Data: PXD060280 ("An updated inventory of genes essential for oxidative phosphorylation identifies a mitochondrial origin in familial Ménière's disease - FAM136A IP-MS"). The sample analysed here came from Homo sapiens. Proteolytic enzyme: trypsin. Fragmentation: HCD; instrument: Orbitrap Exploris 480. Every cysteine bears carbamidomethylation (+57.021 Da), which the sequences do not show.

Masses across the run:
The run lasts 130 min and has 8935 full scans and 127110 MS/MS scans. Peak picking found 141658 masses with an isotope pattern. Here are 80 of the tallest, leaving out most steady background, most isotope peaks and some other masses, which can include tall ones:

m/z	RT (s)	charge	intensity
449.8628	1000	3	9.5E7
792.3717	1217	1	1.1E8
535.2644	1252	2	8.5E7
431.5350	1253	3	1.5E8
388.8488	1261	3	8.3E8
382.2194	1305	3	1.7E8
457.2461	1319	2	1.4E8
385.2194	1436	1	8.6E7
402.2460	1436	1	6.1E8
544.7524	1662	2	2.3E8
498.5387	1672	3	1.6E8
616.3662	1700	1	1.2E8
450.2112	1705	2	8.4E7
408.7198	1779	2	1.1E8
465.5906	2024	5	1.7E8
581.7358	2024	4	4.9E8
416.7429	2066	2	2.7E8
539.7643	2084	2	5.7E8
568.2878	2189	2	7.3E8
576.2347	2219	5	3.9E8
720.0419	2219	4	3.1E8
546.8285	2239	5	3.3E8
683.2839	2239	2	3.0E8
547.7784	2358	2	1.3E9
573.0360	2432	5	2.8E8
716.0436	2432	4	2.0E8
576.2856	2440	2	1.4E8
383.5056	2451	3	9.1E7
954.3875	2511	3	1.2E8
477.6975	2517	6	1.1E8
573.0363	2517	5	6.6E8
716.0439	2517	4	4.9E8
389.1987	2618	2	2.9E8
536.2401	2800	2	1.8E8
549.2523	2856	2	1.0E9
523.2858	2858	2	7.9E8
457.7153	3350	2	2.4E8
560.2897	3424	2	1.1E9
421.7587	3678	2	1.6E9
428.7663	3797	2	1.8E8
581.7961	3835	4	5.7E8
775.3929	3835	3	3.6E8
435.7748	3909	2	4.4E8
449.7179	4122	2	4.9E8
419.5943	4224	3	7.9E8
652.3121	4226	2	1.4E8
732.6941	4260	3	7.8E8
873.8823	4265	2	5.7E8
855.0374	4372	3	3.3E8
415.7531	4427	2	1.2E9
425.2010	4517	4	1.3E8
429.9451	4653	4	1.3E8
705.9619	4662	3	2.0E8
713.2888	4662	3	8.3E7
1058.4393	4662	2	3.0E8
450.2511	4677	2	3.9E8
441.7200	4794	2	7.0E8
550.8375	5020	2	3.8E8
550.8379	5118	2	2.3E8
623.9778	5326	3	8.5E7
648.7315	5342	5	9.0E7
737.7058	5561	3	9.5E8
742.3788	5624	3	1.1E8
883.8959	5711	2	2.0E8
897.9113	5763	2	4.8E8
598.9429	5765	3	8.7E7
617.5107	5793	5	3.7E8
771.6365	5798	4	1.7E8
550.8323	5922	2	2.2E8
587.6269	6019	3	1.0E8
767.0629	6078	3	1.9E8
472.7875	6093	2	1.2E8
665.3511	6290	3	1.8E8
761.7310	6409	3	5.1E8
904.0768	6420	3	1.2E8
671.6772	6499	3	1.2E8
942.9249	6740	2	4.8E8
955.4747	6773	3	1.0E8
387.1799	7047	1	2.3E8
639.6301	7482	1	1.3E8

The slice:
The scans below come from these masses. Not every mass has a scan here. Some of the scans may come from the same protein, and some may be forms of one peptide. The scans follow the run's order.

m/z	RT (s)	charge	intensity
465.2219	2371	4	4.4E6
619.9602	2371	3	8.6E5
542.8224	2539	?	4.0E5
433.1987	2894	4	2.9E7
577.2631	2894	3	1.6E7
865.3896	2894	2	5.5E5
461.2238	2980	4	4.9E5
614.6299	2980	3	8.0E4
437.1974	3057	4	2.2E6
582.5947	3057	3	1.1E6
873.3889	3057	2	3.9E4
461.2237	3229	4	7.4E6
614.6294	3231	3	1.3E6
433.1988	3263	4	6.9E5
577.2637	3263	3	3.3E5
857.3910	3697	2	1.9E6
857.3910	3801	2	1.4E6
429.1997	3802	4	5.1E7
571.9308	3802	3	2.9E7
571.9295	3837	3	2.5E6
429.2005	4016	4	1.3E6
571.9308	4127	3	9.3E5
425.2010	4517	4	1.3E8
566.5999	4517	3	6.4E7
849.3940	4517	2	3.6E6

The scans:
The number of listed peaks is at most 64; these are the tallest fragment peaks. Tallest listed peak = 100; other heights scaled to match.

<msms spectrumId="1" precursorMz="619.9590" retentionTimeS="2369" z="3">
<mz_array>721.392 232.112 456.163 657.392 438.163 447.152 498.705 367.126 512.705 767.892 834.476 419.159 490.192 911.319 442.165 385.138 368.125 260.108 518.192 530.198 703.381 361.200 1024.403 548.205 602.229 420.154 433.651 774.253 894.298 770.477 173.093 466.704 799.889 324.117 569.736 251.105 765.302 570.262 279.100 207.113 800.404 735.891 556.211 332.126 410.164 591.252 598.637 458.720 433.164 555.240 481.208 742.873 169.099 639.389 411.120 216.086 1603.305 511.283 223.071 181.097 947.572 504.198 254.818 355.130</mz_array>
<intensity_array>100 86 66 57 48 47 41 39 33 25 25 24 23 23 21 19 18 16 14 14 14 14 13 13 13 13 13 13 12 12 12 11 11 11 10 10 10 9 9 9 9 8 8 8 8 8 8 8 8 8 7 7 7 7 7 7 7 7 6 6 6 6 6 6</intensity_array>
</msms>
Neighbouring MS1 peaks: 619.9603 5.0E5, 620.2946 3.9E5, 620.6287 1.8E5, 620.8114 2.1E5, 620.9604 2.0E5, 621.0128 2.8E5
Peptide candidates:
#1 CVDDHM[Oxidation]HLIPTM[Oxidation]TKK | 0.90
From: Protein FAM136A (FAM136A, Q96C01)
Identified fragments: {"a2": 232.112, "b2": 260.108, "y6++": 361.200, "int DDH": 368.125, "b7-H2O++": 447.152, "b7++": 456.163, "b8++": 512.705, "y6-CH4SO": 657.392, "y6-H2O": 703.381, "y6": 721.392, "y13-CH4SO++": 767.892, "y7-CH4SO": 770.477, "b6": 774.253, "y13++": 799.889, "y7": 834.476, "b7": 911.319, "y8": 947.572, "b8": 1024.403}

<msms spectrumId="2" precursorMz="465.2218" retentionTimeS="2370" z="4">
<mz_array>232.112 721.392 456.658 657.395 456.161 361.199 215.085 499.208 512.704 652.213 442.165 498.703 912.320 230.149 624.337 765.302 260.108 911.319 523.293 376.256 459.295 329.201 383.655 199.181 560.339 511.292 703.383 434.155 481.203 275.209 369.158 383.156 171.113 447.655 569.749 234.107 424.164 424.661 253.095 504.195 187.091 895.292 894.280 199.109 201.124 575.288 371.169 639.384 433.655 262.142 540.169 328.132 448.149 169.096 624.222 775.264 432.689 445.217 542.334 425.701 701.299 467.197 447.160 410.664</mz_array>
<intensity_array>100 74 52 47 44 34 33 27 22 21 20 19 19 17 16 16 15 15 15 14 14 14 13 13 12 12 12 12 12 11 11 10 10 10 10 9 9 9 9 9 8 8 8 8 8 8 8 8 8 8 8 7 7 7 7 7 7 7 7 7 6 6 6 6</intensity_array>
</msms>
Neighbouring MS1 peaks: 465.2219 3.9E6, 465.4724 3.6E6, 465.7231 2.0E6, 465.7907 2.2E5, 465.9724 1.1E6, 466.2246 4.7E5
Same neutral mass as scan 1, at another charge and at about the same time. Recurring here: that scan's b2, b7, b7++, b8++, y6 and y6++.
Peptide candidates:
#1 CVDDHM[Oxidation]HLIPTM[Oxidation]TKK | 0.99
From: Protein FAM136A (FAM136A, Q96C01)
Identified fragments: {"a2": 232.112, "b2": 260.108, "y2": 275.209, "y6-CH4SO++": 329.201, "y6++": 361.199, "y3": 376.256, "b7-H2O++": 447.160, "b7++": 456.161, "y4-CH4SO": 459.295, "b8++": 512.704, "y4": 523.293, "y5-CH4SO": 560.339, "int PTM[Oxidation]TK": 575.288, "y5": 624.337, "y6-CH4SO": 657.395, "y6-H2O": 703.383, "y6": 721.392, "b7": 911.319}

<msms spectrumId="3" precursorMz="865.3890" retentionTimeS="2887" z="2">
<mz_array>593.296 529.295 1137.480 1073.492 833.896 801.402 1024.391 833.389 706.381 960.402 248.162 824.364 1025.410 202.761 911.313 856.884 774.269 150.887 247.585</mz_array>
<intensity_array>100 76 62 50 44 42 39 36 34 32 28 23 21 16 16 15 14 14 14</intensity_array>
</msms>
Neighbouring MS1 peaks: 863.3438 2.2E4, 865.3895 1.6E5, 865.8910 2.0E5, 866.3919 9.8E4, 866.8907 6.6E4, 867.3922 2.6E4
Relative to scan 1, the neutral mass is about 128.09 Da lighter. The peaks in common include scan 1's b7 and b8. Moved by the same mass: scan 1's y6 to 593.296 (y5 here), y7 to 706.381 (y6 here).
Peptide candidates:
#1 CVDDHM[Oxidation]HLIPTM[Oxidation]TK | 0.90
From: Protein FAM136A (FAM136A, Q96C01)
Identified fragments: {"y2": 248.162, "y5-CH4SO": 529.295, "y5": 593.296, "y6": 706.381, "p-CH4SO++": 833.389, "p-CH4SO++ M+1": 833.896, "p-NH3++": 856.884, "b7": 911.313, "b8-CH4SO": 960.402, "b8": 1024.391, "b9": 1137.480}

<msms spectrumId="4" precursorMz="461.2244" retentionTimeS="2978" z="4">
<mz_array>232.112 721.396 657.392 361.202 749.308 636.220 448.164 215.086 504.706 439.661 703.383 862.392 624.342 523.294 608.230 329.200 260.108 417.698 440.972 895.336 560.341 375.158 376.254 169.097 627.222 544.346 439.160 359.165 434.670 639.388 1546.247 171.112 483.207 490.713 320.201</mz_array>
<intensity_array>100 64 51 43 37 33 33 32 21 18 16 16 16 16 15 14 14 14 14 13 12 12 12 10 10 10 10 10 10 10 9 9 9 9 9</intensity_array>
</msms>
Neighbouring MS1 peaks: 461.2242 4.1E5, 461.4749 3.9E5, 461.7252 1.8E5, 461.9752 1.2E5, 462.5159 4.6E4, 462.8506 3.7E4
Compared with scan 1, the neutral mass is about 15.99 Da lighter. Recurring here: that scan's b2, y6 and y6++. Moved by the same mass, divided by the ion's charge: scan 1's b7++ to 448.164, b8++ to 504.706.
Peptide candidates:
#1 CVDDHMHLIPTM[Oxidation]TKK | 0.99
From: Protein FAM136A (FAM136A, Q96C01)
Identified fragments: {"a2": 232.112, "b2": 260.108, "y6-CH4SO++": 329.200, "y6++": 361.202, "y3": 376.254, "b7-H2O++": 439.160, "b7++": 448.164, "b8++": 504.706, "y4": 523.294, "y5-CH4SO": 560.341, "y5": 624.342, "b5": 627.222, "y6-CH4SO": 657.392, "y6-H2O": 703.383, "y6": 721.396}

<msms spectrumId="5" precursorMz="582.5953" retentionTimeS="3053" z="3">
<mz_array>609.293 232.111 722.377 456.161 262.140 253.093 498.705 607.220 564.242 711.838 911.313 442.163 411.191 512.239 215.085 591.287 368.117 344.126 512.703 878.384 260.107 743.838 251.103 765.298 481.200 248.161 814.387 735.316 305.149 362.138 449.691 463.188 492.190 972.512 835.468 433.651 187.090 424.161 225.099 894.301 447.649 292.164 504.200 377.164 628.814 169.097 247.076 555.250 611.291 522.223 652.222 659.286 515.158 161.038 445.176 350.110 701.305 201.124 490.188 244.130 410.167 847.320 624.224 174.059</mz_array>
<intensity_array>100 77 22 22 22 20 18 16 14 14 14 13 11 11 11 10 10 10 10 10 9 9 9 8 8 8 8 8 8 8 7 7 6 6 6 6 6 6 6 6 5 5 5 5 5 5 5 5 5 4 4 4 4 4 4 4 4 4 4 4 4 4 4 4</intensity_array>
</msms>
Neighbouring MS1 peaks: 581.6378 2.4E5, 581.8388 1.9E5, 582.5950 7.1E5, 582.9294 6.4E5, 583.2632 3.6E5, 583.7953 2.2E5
Compared with scan 3, the neutral mass is about 16.00 Da heavier. Recurring here: that scan's b7 and y2. Shifted by that mass: scan 3's y5 to 609.293, y6 to 722.377.
Peptide candidates:
#1 CVDDHM[Oxidation]HLIPTM[Dioxidation]TK | 0.90
From: Protein FAM136A (FAM136A, Q96C01)
Identified fragments: {"int DH-CO": 225.099, "a2": 232.111, "y2": 248.161, "int DH": 253.093, "b2": 260.107, "y5++": 305.149, "int PTM[Dioxidation]-H2O": 344.126, "int PTM[Dioxidation]": 362.138, "y3": 411.191, "b7++": 456.161, "int PTM[Dioxidation]T": 463.188, "y4": 512.239, "b8++": 512.703, "int DDHM[Oxidation]": 515.158, "y5-H2O": 591.287, "y5": 609.293, "y10++": 628.814, "b11-H2O++": 659.286, "y12-CH4SO++": 711.838, "y6": 722.377, "y12++": 743.838, "y7": 835.468, "b7-CH4SO": 847.320, "b7": 911.313, "y8": 972.512}

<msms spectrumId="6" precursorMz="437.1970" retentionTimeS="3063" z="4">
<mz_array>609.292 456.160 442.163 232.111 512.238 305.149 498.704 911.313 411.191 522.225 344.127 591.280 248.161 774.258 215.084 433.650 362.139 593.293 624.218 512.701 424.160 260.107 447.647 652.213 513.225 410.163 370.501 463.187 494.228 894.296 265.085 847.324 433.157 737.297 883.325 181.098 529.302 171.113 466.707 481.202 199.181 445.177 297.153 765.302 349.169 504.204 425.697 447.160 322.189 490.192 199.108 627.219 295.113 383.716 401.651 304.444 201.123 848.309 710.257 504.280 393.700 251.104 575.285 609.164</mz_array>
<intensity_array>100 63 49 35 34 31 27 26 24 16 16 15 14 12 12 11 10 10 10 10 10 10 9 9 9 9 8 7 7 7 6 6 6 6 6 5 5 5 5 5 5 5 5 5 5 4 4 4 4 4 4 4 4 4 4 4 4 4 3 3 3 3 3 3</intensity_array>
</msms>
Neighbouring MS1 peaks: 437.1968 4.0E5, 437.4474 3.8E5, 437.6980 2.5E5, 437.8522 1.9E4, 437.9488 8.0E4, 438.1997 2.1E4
Same neutral mass as scan 5, in a different charge state and at about the same time. The peaks in common include that scan's b7, b7++, b8++, y2, y3, y4, y5 and y5++.
Peptide candidates:
#1 CVDDHM[Oxidation]HLIPTM[Dioxidation]TK | 0.90
From: Protein FAM136A (FAM136A, Q96C01)
Identified fragments: {"int PT-CO": 171.113, "int PT-H2O": 181.098, "int PT": 199.108, "a2": 232.111, "y2": 248.161, "b2": 260.107, "int TM[Dioxidation]": 265.085, "b7+++": 304.444, "y5++": 305.149, "int PTM[Dioxidation]-H2O": 344.127, "int PTM[Dioxidation]": 362.139, "y3": 411.191, "b7-H2O++": 447.160, "b7++": 456.160, "int PTM[Dioxidation]T": 463.187, "y4-H2O": 494.228, "y4": 512.238, "b8++": 512.701, "y5-H2O": 591.280, "y5": 609.292, "b5": 627.219, "b6-CH4SO": 710.257, "b6": 774.258, "a7": 883.325, "b7": 911.313}

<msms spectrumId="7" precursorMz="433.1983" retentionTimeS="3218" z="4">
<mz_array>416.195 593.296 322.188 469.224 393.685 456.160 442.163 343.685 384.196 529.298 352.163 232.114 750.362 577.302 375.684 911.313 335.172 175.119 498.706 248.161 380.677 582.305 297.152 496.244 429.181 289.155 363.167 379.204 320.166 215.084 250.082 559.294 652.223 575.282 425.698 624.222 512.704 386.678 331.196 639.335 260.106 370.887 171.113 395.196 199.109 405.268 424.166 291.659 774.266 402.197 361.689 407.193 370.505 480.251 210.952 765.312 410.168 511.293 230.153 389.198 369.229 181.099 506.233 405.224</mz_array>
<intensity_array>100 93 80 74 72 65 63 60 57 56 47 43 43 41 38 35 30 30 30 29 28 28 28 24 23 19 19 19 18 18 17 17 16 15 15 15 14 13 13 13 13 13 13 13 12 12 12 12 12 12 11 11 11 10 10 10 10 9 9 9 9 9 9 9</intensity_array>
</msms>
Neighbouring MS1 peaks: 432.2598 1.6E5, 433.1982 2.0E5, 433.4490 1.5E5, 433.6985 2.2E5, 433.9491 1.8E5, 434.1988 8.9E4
Same neutral mass as scan 3, at another charge, but 6 min later. Shared peaks include scan 3's b7, y2 and y5.
Peptide candidates:
#1 CVDDHM[Oxidation]HLIPTM[Oxidation]TK | 0.98
From: Protein FAM136A (FAM136A, Q96C01)
Identified fragments: {"y2-H2O": 230.153, "a2": 232.114, "y2": 248.161, "b2": 260.106, "y5++": 297.152, "y3-CH4SO": 331.196, "y3": 395.196, "b7++": 456.160, "y4": 496.244, "b8++": 512.704, "y5-CH4SO": 529.298, "y5-H2O": 575.282, "y5": 593.296, "b7": 911.313}

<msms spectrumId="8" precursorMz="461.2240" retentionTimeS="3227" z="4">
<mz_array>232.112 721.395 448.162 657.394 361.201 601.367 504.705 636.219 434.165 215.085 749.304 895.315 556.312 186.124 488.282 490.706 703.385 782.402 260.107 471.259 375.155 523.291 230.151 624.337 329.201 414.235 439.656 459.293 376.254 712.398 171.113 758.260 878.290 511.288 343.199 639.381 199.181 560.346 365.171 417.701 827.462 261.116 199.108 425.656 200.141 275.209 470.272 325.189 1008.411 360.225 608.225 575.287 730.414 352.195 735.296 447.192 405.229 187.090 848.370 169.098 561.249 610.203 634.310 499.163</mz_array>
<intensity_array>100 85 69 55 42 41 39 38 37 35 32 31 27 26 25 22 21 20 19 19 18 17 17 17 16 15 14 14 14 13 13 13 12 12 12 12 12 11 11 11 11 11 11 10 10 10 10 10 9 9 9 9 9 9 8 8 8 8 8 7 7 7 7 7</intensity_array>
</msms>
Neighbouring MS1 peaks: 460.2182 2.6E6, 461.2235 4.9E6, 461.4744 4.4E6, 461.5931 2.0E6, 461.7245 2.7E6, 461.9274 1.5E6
The same precursor as scan 4, but 4 min later. The peaks in common include that scan's b2, b7++, b8++, y3, y4, y5, y6 and y6++.
Peptide candidates:
#1 CVDDHMHLIPTM[Oxidation]TKK | 0.99
From: Protein FAM136A (FAM136A, Q96C01)
Identified fragments: {"int PT-CO": 171.113, "int PT": 199.108, "int TK": 230.151, "a2": 232.112, "b2": 260.107, "y2": 275.209, "y6-CH4SO++": 329.201, "y6-H2O++": 352.195, "y6++": 361.201, "y3": 376.254, "int PTM[Oxidation]T": 447.192, "b7++": 448.162, "y4-CH4SO": 459.293, "int DDHM": 499.163, "b8++": 504.705, "y4": 523.291, "b9++": 561.249, "int PTM[Oxidation]TK": 575.287, "y5": 624.337, "y6-CH4SO": 657.394, "y6-H2O": 703.385, "y6": 721.395, "b6": 758.260, "b14++": 848.370, "b7": 895.315, "b8": 1008.411}

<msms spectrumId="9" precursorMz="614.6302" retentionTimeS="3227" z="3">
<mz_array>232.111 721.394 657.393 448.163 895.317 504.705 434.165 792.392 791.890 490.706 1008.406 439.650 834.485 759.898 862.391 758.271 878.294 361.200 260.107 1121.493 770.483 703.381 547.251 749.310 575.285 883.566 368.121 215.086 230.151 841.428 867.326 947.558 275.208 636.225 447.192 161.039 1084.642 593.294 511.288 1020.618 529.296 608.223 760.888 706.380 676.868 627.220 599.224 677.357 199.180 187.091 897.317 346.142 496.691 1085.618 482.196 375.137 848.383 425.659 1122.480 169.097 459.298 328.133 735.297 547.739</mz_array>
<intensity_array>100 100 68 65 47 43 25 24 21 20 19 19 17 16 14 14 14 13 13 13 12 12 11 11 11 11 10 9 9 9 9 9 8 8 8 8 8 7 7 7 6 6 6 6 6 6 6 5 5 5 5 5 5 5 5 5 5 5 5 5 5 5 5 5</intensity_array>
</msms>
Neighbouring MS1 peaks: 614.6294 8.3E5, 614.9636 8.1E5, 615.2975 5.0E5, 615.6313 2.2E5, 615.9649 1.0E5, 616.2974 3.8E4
The same neutral mass as scan 4, at another charge, but 4 min later. Recurring here: that scan's b2, b5, b7++, b8++, y6 and y6++.
Peptide candidates:
#1 CVDDHMHLIPTM[Oxidation]TKK | 0.99
From: Protein FAM136A (FAM136A, Q96C01)
Identified fragments: {"int TK": 230.151, "a2": 232.111, "b2": 260.107, "y2": 275.208, "int PTM[Oxidation]-H2O": 328.133, "int PTM[Oxidation]": 346.142, "y6++": 361.200, "int DDH": 368.121, "b3": 375.137, "int PTM[Oxidation]T": 447.192, "b7++": 448.163, "y4-CH4SO": 459.298, "b8++": 504.705, "int PTM[Oxidation]TK": 575.285, "p-CH4SO+++": 593.294, "a5": 599.224, "b5": 627.220, "y6-CH4SO": 657.393, "y11++": 676.868, "y6-H2O": 703.381, "y6": 721.394, "b6": 758.271, "y7-CH4SO": 770.483, "y13++": 791.890, "y13++ M+1": 792.392, "y7": 834.485, "y14++": 841.428, "b14++": 848.383, "a7": 867.326, "y8-CH4SO": 883.566, "b7": 895.317, "y8": 947.558, "b8": 1008.406, "y9-CH4SO": 1020.618, "b9": 1121.493}

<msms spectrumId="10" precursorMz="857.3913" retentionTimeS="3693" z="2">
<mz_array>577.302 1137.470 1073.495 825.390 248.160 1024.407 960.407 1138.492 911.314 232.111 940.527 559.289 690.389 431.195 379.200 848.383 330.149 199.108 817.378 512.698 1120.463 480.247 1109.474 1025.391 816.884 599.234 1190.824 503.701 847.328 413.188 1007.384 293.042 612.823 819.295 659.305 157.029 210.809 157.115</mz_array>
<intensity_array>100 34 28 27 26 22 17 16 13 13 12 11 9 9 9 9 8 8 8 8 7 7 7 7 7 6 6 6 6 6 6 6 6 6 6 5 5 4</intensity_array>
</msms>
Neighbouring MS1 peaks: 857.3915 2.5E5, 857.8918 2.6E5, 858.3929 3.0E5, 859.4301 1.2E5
Compared with scan 3, the neutral mass is about 16.00 Da lighter. The peaks in common include that scan's b7, b8, b9 and y2. Shifted by that mass: scan 3's y5 to 577.302, y6 to 690.389.
Peptide candidates:
#1 CVDDHM[Oxidation]HLIPTMTK | 0.99
From: Protein FAM136A (FAM136A, Q96C01)
Identified fragments: {"int PT": 199.108, "a2": 232.111, "y2": 248.160, "int PTM": 330.149, "y3": 379.200, "int PTMT": 431.195, "y4": 480.247, "b8-H2O++": 503.701, "b8++": 512.698, "y5-H2O": 559.289, "y5": 577.302, "y10++": 612.823, "y6": 690.389, "p-CH4SO++": 825.390, "p-H2O++": 848.383, "b7": 911.314, "y8": 940.527, "b8": 1024.407, "b9": 1137.470}

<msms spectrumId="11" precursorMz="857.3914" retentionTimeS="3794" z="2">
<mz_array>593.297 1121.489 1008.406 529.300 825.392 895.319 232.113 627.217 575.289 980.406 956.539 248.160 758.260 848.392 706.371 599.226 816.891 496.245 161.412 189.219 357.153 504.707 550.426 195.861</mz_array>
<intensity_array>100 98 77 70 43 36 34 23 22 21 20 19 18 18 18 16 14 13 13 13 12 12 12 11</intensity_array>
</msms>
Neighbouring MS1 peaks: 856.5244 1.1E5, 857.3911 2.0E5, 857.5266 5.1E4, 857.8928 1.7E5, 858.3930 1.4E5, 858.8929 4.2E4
Relative to scan 3, this peptide measures about 16.00 Da lighter. Shared peaks include that scan's y2 and y5. Shifted by that mass: that scan's b7 to 895.319, b8 to 1008.406, b9 to 1121.489.
Peptide candidates:
#1 CVDDHMHLIPTM[Oxidation]TK | 0.99
From: Protein FAM136A (FAM136A, Q96C01)
Identified fragments: {"a2": 232.113, "y2": 248.160, "y4": 496.245, "b8++": 504.707, "y5-CH4SO": 529.300, "y5-H2O": 575.289, "y5": 593.297, "a5": 599.226, "b5": 627.217, "b6": 758.260, "p-CH4SO++": 825.392, "p-H2O++": 848.392, "b7": 895.319, "a8": 980.406, "b8": 1008.406, "b9": 1121.489}

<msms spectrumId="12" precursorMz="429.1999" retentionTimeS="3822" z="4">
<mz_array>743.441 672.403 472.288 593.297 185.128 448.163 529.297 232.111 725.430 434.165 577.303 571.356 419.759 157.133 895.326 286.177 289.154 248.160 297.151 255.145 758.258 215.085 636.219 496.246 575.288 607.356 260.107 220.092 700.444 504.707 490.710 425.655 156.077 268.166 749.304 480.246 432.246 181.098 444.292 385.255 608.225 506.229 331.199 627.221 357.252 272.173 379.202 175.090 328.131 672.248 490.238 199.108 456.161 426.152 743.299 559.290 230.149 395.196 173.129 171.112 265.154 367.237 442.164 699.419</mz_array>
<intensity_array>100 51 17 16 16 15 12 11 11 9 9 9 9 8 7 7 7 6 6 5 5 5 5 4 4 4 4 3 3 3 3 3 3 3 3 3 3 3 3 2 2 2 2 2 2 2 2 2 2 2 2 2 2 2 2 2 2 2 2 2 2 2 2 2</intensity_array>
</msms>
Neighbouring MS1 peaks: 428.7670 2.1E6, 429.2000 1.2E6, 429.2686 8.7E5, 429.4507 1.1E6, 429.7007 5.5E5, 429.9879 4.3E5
Same neutral mass as scan 11, at another charge and at about the same time. Recurring here: scan 11's b5, b6, b7, b8++, y2, y4 and y5.
Peptide candidates:
#1 CVDDHMHLIPTM[Oxidation]TK | 0.99
From: Protein FAM136A (FAM136A, Q96C01)
Identified fragments: {"y2-H2O": 230.149, "a2": 232.111, "y2": 248.160, "b2": 260.107, "y5-CH4SO++": 265.154, "y5++": 297.151, "y3-CH4SO": 331.199, "y3": 395.196, "y4-CH4SO": 432.246, "b7++": 448.163, "y4": 496.246, "b8++": 504.707, "y5-CH4SO": 529.297, "y5-H2O": 575.288, "y5": 593.297, "b5": 627.221, "b6": 758.258, "b7": 895.326}

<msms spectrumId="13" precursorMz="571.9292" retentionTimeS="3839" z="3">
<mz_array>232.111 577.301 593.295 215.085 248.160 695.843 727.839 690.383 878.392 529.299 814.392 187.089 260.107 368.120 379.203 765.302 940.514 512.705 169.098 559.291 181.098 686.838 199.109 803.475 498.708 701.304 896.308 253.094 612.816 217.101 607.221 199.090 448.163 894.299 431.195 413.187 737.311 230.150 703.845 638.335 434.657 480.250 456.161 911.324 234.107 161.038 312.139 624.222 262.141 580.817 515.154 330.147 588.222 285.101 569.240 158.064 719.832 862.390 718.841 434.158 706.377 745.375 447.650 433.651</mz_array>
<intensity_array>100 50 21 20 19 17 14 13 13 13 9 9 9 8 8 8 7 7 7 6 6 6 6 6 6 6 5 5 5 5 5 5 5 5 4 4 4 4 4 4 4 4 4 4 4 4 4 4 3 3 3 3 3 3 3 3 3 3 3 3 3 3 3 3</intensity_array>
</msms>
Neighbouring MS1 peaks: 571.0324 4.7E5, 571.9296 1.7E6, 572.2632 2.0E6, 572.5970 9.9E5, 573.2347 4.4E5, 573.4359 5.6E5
Same neutral mass as scan 10, at another charge, but 2 min later. Shared peaks include that scan's b8++, y2, y3, y4, y5, y6, y8 and y10++.
Peptide candidates:
#1 CVDDHM[Oxidation]HLIPTMTK | 0.99
From: Protein FAM136A (FAM136A, Q96C01)
Identified fragments: {"y3-H2O++": 181.098, "int PT": 199.109, "y2-H2O": 230.150, "a2": 232.111, "y2": 248.160, "int DH": 253.094, "b2": 260.107, "int HM[Oxidation]": 285.101, "int PTM-H2O": 312.139, "int PTM": 330.147, "int DDH": 368.120, "y3": 379.203, "int PTMT": 431.195, "b7++": 456.161, "y4": 480.250, "b8++": 512.705, "int DDHM[Oxidation]": 515.154, "y5-H2O": 559.291, "b9++": 569.240, "y5": 577.301, "y10-CH4SO++": 580.817, "y10++": 612.816, "y6": 690.383, "y12-CH4SO++": 695.843, "y12-H2O++": 718.841, "y12++": 727.839, "y7": 803.475, "b7": 911.324, "y8": 940.514}

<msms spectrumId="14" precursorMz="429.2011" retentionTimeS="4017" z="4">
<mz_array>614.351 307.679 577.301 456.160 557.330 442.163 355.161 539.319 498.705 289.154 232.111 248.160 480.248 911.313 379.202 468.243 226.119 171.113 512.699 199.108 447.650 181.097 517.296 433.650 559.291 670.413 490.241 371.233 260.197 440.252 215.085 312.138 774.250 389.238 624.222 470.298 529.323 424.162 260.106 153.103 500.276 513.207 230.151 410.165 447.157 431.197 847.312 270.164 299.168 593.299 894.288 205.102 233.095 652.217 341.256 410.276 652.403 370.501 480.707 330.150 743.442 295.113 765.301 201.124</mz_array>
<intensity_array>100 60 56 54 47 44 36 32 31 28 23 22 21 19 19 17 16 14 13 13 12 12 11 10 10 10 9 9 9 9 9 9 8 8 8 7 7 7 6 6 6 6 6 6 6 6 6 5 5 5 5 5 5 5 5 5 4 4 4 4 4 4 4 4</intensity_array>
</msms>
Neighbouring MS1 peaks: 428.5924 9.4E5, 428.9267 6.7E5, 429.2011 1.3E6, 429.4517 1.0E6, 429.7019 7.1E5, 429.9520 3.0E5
The same neutral mass as scan 10, at another charge, but 5 min later. The peaks in common include scan 10's b7, b8++, y2, y3, y4 and y5.
Peptide candidates:
#1 CVDDHM[Oxidation]HLIPTMTK | 0.99
From: Protein FAM136A (FAM136A, Q96C01)
Identified fragments: {"y3-H2O++": 181.097, "y2-H2O": 230.151, "a2": 232.111, "y2": 248.160, "b2": 260.106, "y5++": 289.154, "int PTM-H2O": 312.138, "int PTM": 330.150, "y3": 379.202, "int PTMT": 431.197, "b7-H2O++": 447.157, "b7++": 456.160, "y4": 480.248, "b8++": 512.699, "y5-H2O": 559.291, "y5": 577.301, "b6": 774.250, "b7-CH4SO": 847.312, "b7": 911.313}

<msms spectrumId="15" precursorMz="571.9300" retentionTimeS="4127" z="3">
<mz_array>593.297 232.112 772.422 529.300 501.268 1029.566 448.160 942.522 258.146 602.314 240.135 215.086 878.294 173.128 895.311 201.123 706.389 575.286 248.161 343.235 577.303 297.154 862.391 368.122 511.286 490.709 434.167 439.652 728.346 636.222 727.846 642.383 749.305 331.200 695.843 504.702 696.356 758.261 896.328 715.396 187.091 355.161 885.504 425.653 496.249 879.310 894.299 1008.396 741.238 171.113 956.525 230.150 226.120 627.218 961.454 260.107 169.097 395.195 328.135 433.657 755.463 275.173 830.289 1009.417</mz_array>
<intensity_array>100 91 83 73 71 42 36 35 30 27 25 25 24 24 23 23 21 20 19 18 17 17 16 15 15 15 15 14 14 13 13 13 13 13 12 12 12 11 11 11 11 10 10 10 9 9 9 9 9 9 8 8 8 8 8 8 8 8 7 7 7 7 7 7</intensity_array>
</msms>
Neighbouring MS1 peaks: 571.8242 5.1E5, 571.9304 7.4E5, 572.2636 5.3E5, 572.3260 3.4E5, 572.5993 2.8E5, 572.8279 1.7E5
Same neutral mass as scan 11, at another charge, but 6 min later. Recurring here: scan 11's b5, b6, b7, b8, b8++, y2, y4 and y5.
Peptide candidates:
#1 CVDDHMHLIPTM[Oxidation]TK | 0.99
From: Protein FAM136A (FAM136A, Q96C01)
Identified fragments: {"y2-H2O": 230.150, "a2": 232.112, "y2": 248.161, "b2": 260.107, "y5++": 297.154, "y3-CH4SO": 331.200, "int DDH": 368.122, "y3": 395.195, "b7++": 448.160, "y4": 496.249, "b8++": 504.702, "y5-CH4SO": 529.300, "y5-H2O": 575.286, "y5": 593.297, "b5": 627.218, "y6-CH4SO": 642.383, "y12-CH4SO++": 695.843, "y6": 706.389, "y12++": 727.846, "y12++ M+1": 728.346, "y7-CH4SO": 755.463, "b6": 758.261, "b7": 895.311, "y8": 956.525, "b8": 1008.396}

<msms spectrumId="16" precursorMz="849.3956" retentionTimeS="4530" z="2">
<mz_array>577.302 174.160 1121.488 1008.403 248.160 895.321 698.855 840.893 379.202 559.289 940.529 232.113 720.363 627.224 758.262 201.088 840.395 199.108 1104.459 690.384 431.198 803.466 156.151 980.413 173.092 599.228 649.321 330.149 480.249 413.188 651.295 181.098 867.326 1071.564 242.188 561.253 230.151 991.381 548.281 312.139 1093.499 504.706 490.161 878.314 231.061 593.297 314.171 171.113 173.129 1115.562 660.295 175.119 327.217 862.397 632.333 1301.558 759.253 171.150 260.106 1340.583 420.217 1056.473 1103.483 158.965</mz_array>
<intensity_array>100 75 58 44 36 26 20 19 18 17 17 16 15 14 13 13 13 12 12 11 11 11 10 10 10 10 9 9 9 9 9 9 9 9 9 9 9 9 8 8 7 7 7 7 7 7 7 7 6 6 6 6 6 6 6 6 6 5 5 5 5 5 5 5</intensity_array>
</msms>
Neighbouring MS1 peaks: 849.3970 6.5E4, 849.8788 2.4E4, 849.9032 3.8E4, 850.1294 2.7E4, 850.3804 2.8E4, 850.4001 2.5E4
Against scan 13, the neutral mass is about 15.99 Da lighter. Recurring here: that scan's b2, y2, y3, y4, y5, y6, y7 and y8. Moved by the same mass, divided by the ion's charge: that scan's b7 to 895.321, b8++ to 504.706, b9++ to 561.253.
Peptide candidates:
#1 CVDDHMHLIPTMTK | 0.99
From: Protein FAM136A (FAM136A, Q96C01)
Identified fragments: {"int PT-CO": 171.113, "int PT-H2O": 181.098, "int PT": 199.108, "y2-H2O": 230.151, "int DD": 231.061, "a2": 232.113, "y2": 248.160, "b2": 260.106, "int PTM-H2O": 312.139, "int PTM": 330.149, "y3": 379.202, "int PTMT": 431.198, "y4": 480.249, "b4": 490.161, "b8++": 504.706, "y5-H2O": 559.289, "b9++": 561.253, "y5": 577.302, "a5": 599.228, "b5": 627.224, "b11-H2O++": 651.295, "b11++": 660.295, "y6": 690.384, "b6": 758.262, "y7": 803.466, "p-H2O++": 840.395, "p-NH3++": 840.893, "a7": 867.326, "b7": 895.321, "y8": 940.529, "a8": 980.413, "b8": 1008.403, "y9": 1071.564, "a9": 1093.499, "b9-H2O": 1103.483, "b9": 1121.488}

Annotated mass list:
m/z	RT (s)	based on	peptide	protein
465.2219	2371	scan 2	CVDDHM[Oxidation]HLIPTM[Oxidation]TKK	FAM136A
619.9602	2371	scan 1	CVDDHM[Oxidation]HLIPTM[Oxidation]TKK	FAM136A
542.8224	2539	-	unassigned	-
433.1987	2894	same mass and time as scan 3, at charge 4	CVDDHM[Oxidation]HLIPTM[Oxidation]TK	FAM136A
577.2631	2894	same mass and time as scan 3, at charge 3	CVDDHM[Oxidation]HLIPTM[Oxidation]TK	FAM136A
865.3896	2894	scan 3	CVDDHM[Oxidation]HLIPTM[Oxidation]TK	FAM136A
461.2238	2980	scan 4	CVDDHMHLIPTM[Oxidation]TKK	FAM136A
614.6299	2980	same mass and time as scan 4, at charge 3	CVDDHMHLIPTM[Oxidation]TKK	FAM136A
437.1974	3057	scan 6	CVDDHM[Oxidation]HLIPTM[Dioxidation]TK	FAM136A
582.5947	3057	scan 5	CVDDHM[Oxidation]HLIPTM[Dioxidation]TK	FAM136A
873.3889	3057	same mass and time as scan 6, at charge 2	CVDDHM[Oxidation]HLIPTM[Dioxidation]TK	FAM136A
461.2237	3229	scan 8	CVDDHMHLIPTM[Oxidation]TKK	FAM136A
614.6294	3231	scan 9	CVDDHMHLIPTM[Oxidation]TKK	FAM136A
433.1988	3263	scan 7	CVDDHM[Oxidation]HLIPTM[Oxidation]TK	FAM136A
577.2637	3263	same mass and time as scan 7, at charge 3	CVDDHM[Oxidation]HLIPTM[Oxidation]TK	FAM136A
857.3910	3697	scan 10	CVDDHM[Oxidation]HLIPTMTK	FAM136A
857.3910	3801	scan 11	CVDDHMHLIPTM[Oxidation]TK	FAM136A
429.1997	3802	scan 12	CVDDHMHLIPTM[Oxidation]TK	FAM136A
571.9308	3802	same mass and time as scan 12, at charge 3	CVDDHMHLIPTM[Oxidation]TK	FAM136A
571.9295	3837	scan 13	CVDDHM[Oxidation]HLIPTMTK	FAM136A
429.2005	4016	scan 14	CVDDHM[Oxidation]HLIPTMTK	FAM136A
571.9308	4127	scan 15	CVDDHMHLIPTM[Oxidation]TK	FAM136A
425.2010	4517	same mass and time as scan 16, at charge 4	CVDDHMHLIPTMTK	FAM136A
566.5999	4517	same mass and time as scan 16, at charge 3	CVDDHMHLIPTMTK	FAM136A
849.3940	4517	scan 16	CVDDHMHLIPTMTK	FAM136A

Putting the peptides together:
- Scans 1, 2, 3, 4, 5, 6, 7, 8, 9, 10, 11, 12, 13, 14, 15 and 16: 2 peptides of Protein FAM136A (FAM136A, Q96C01). These scans cover residues 114-128 of its 138 residues.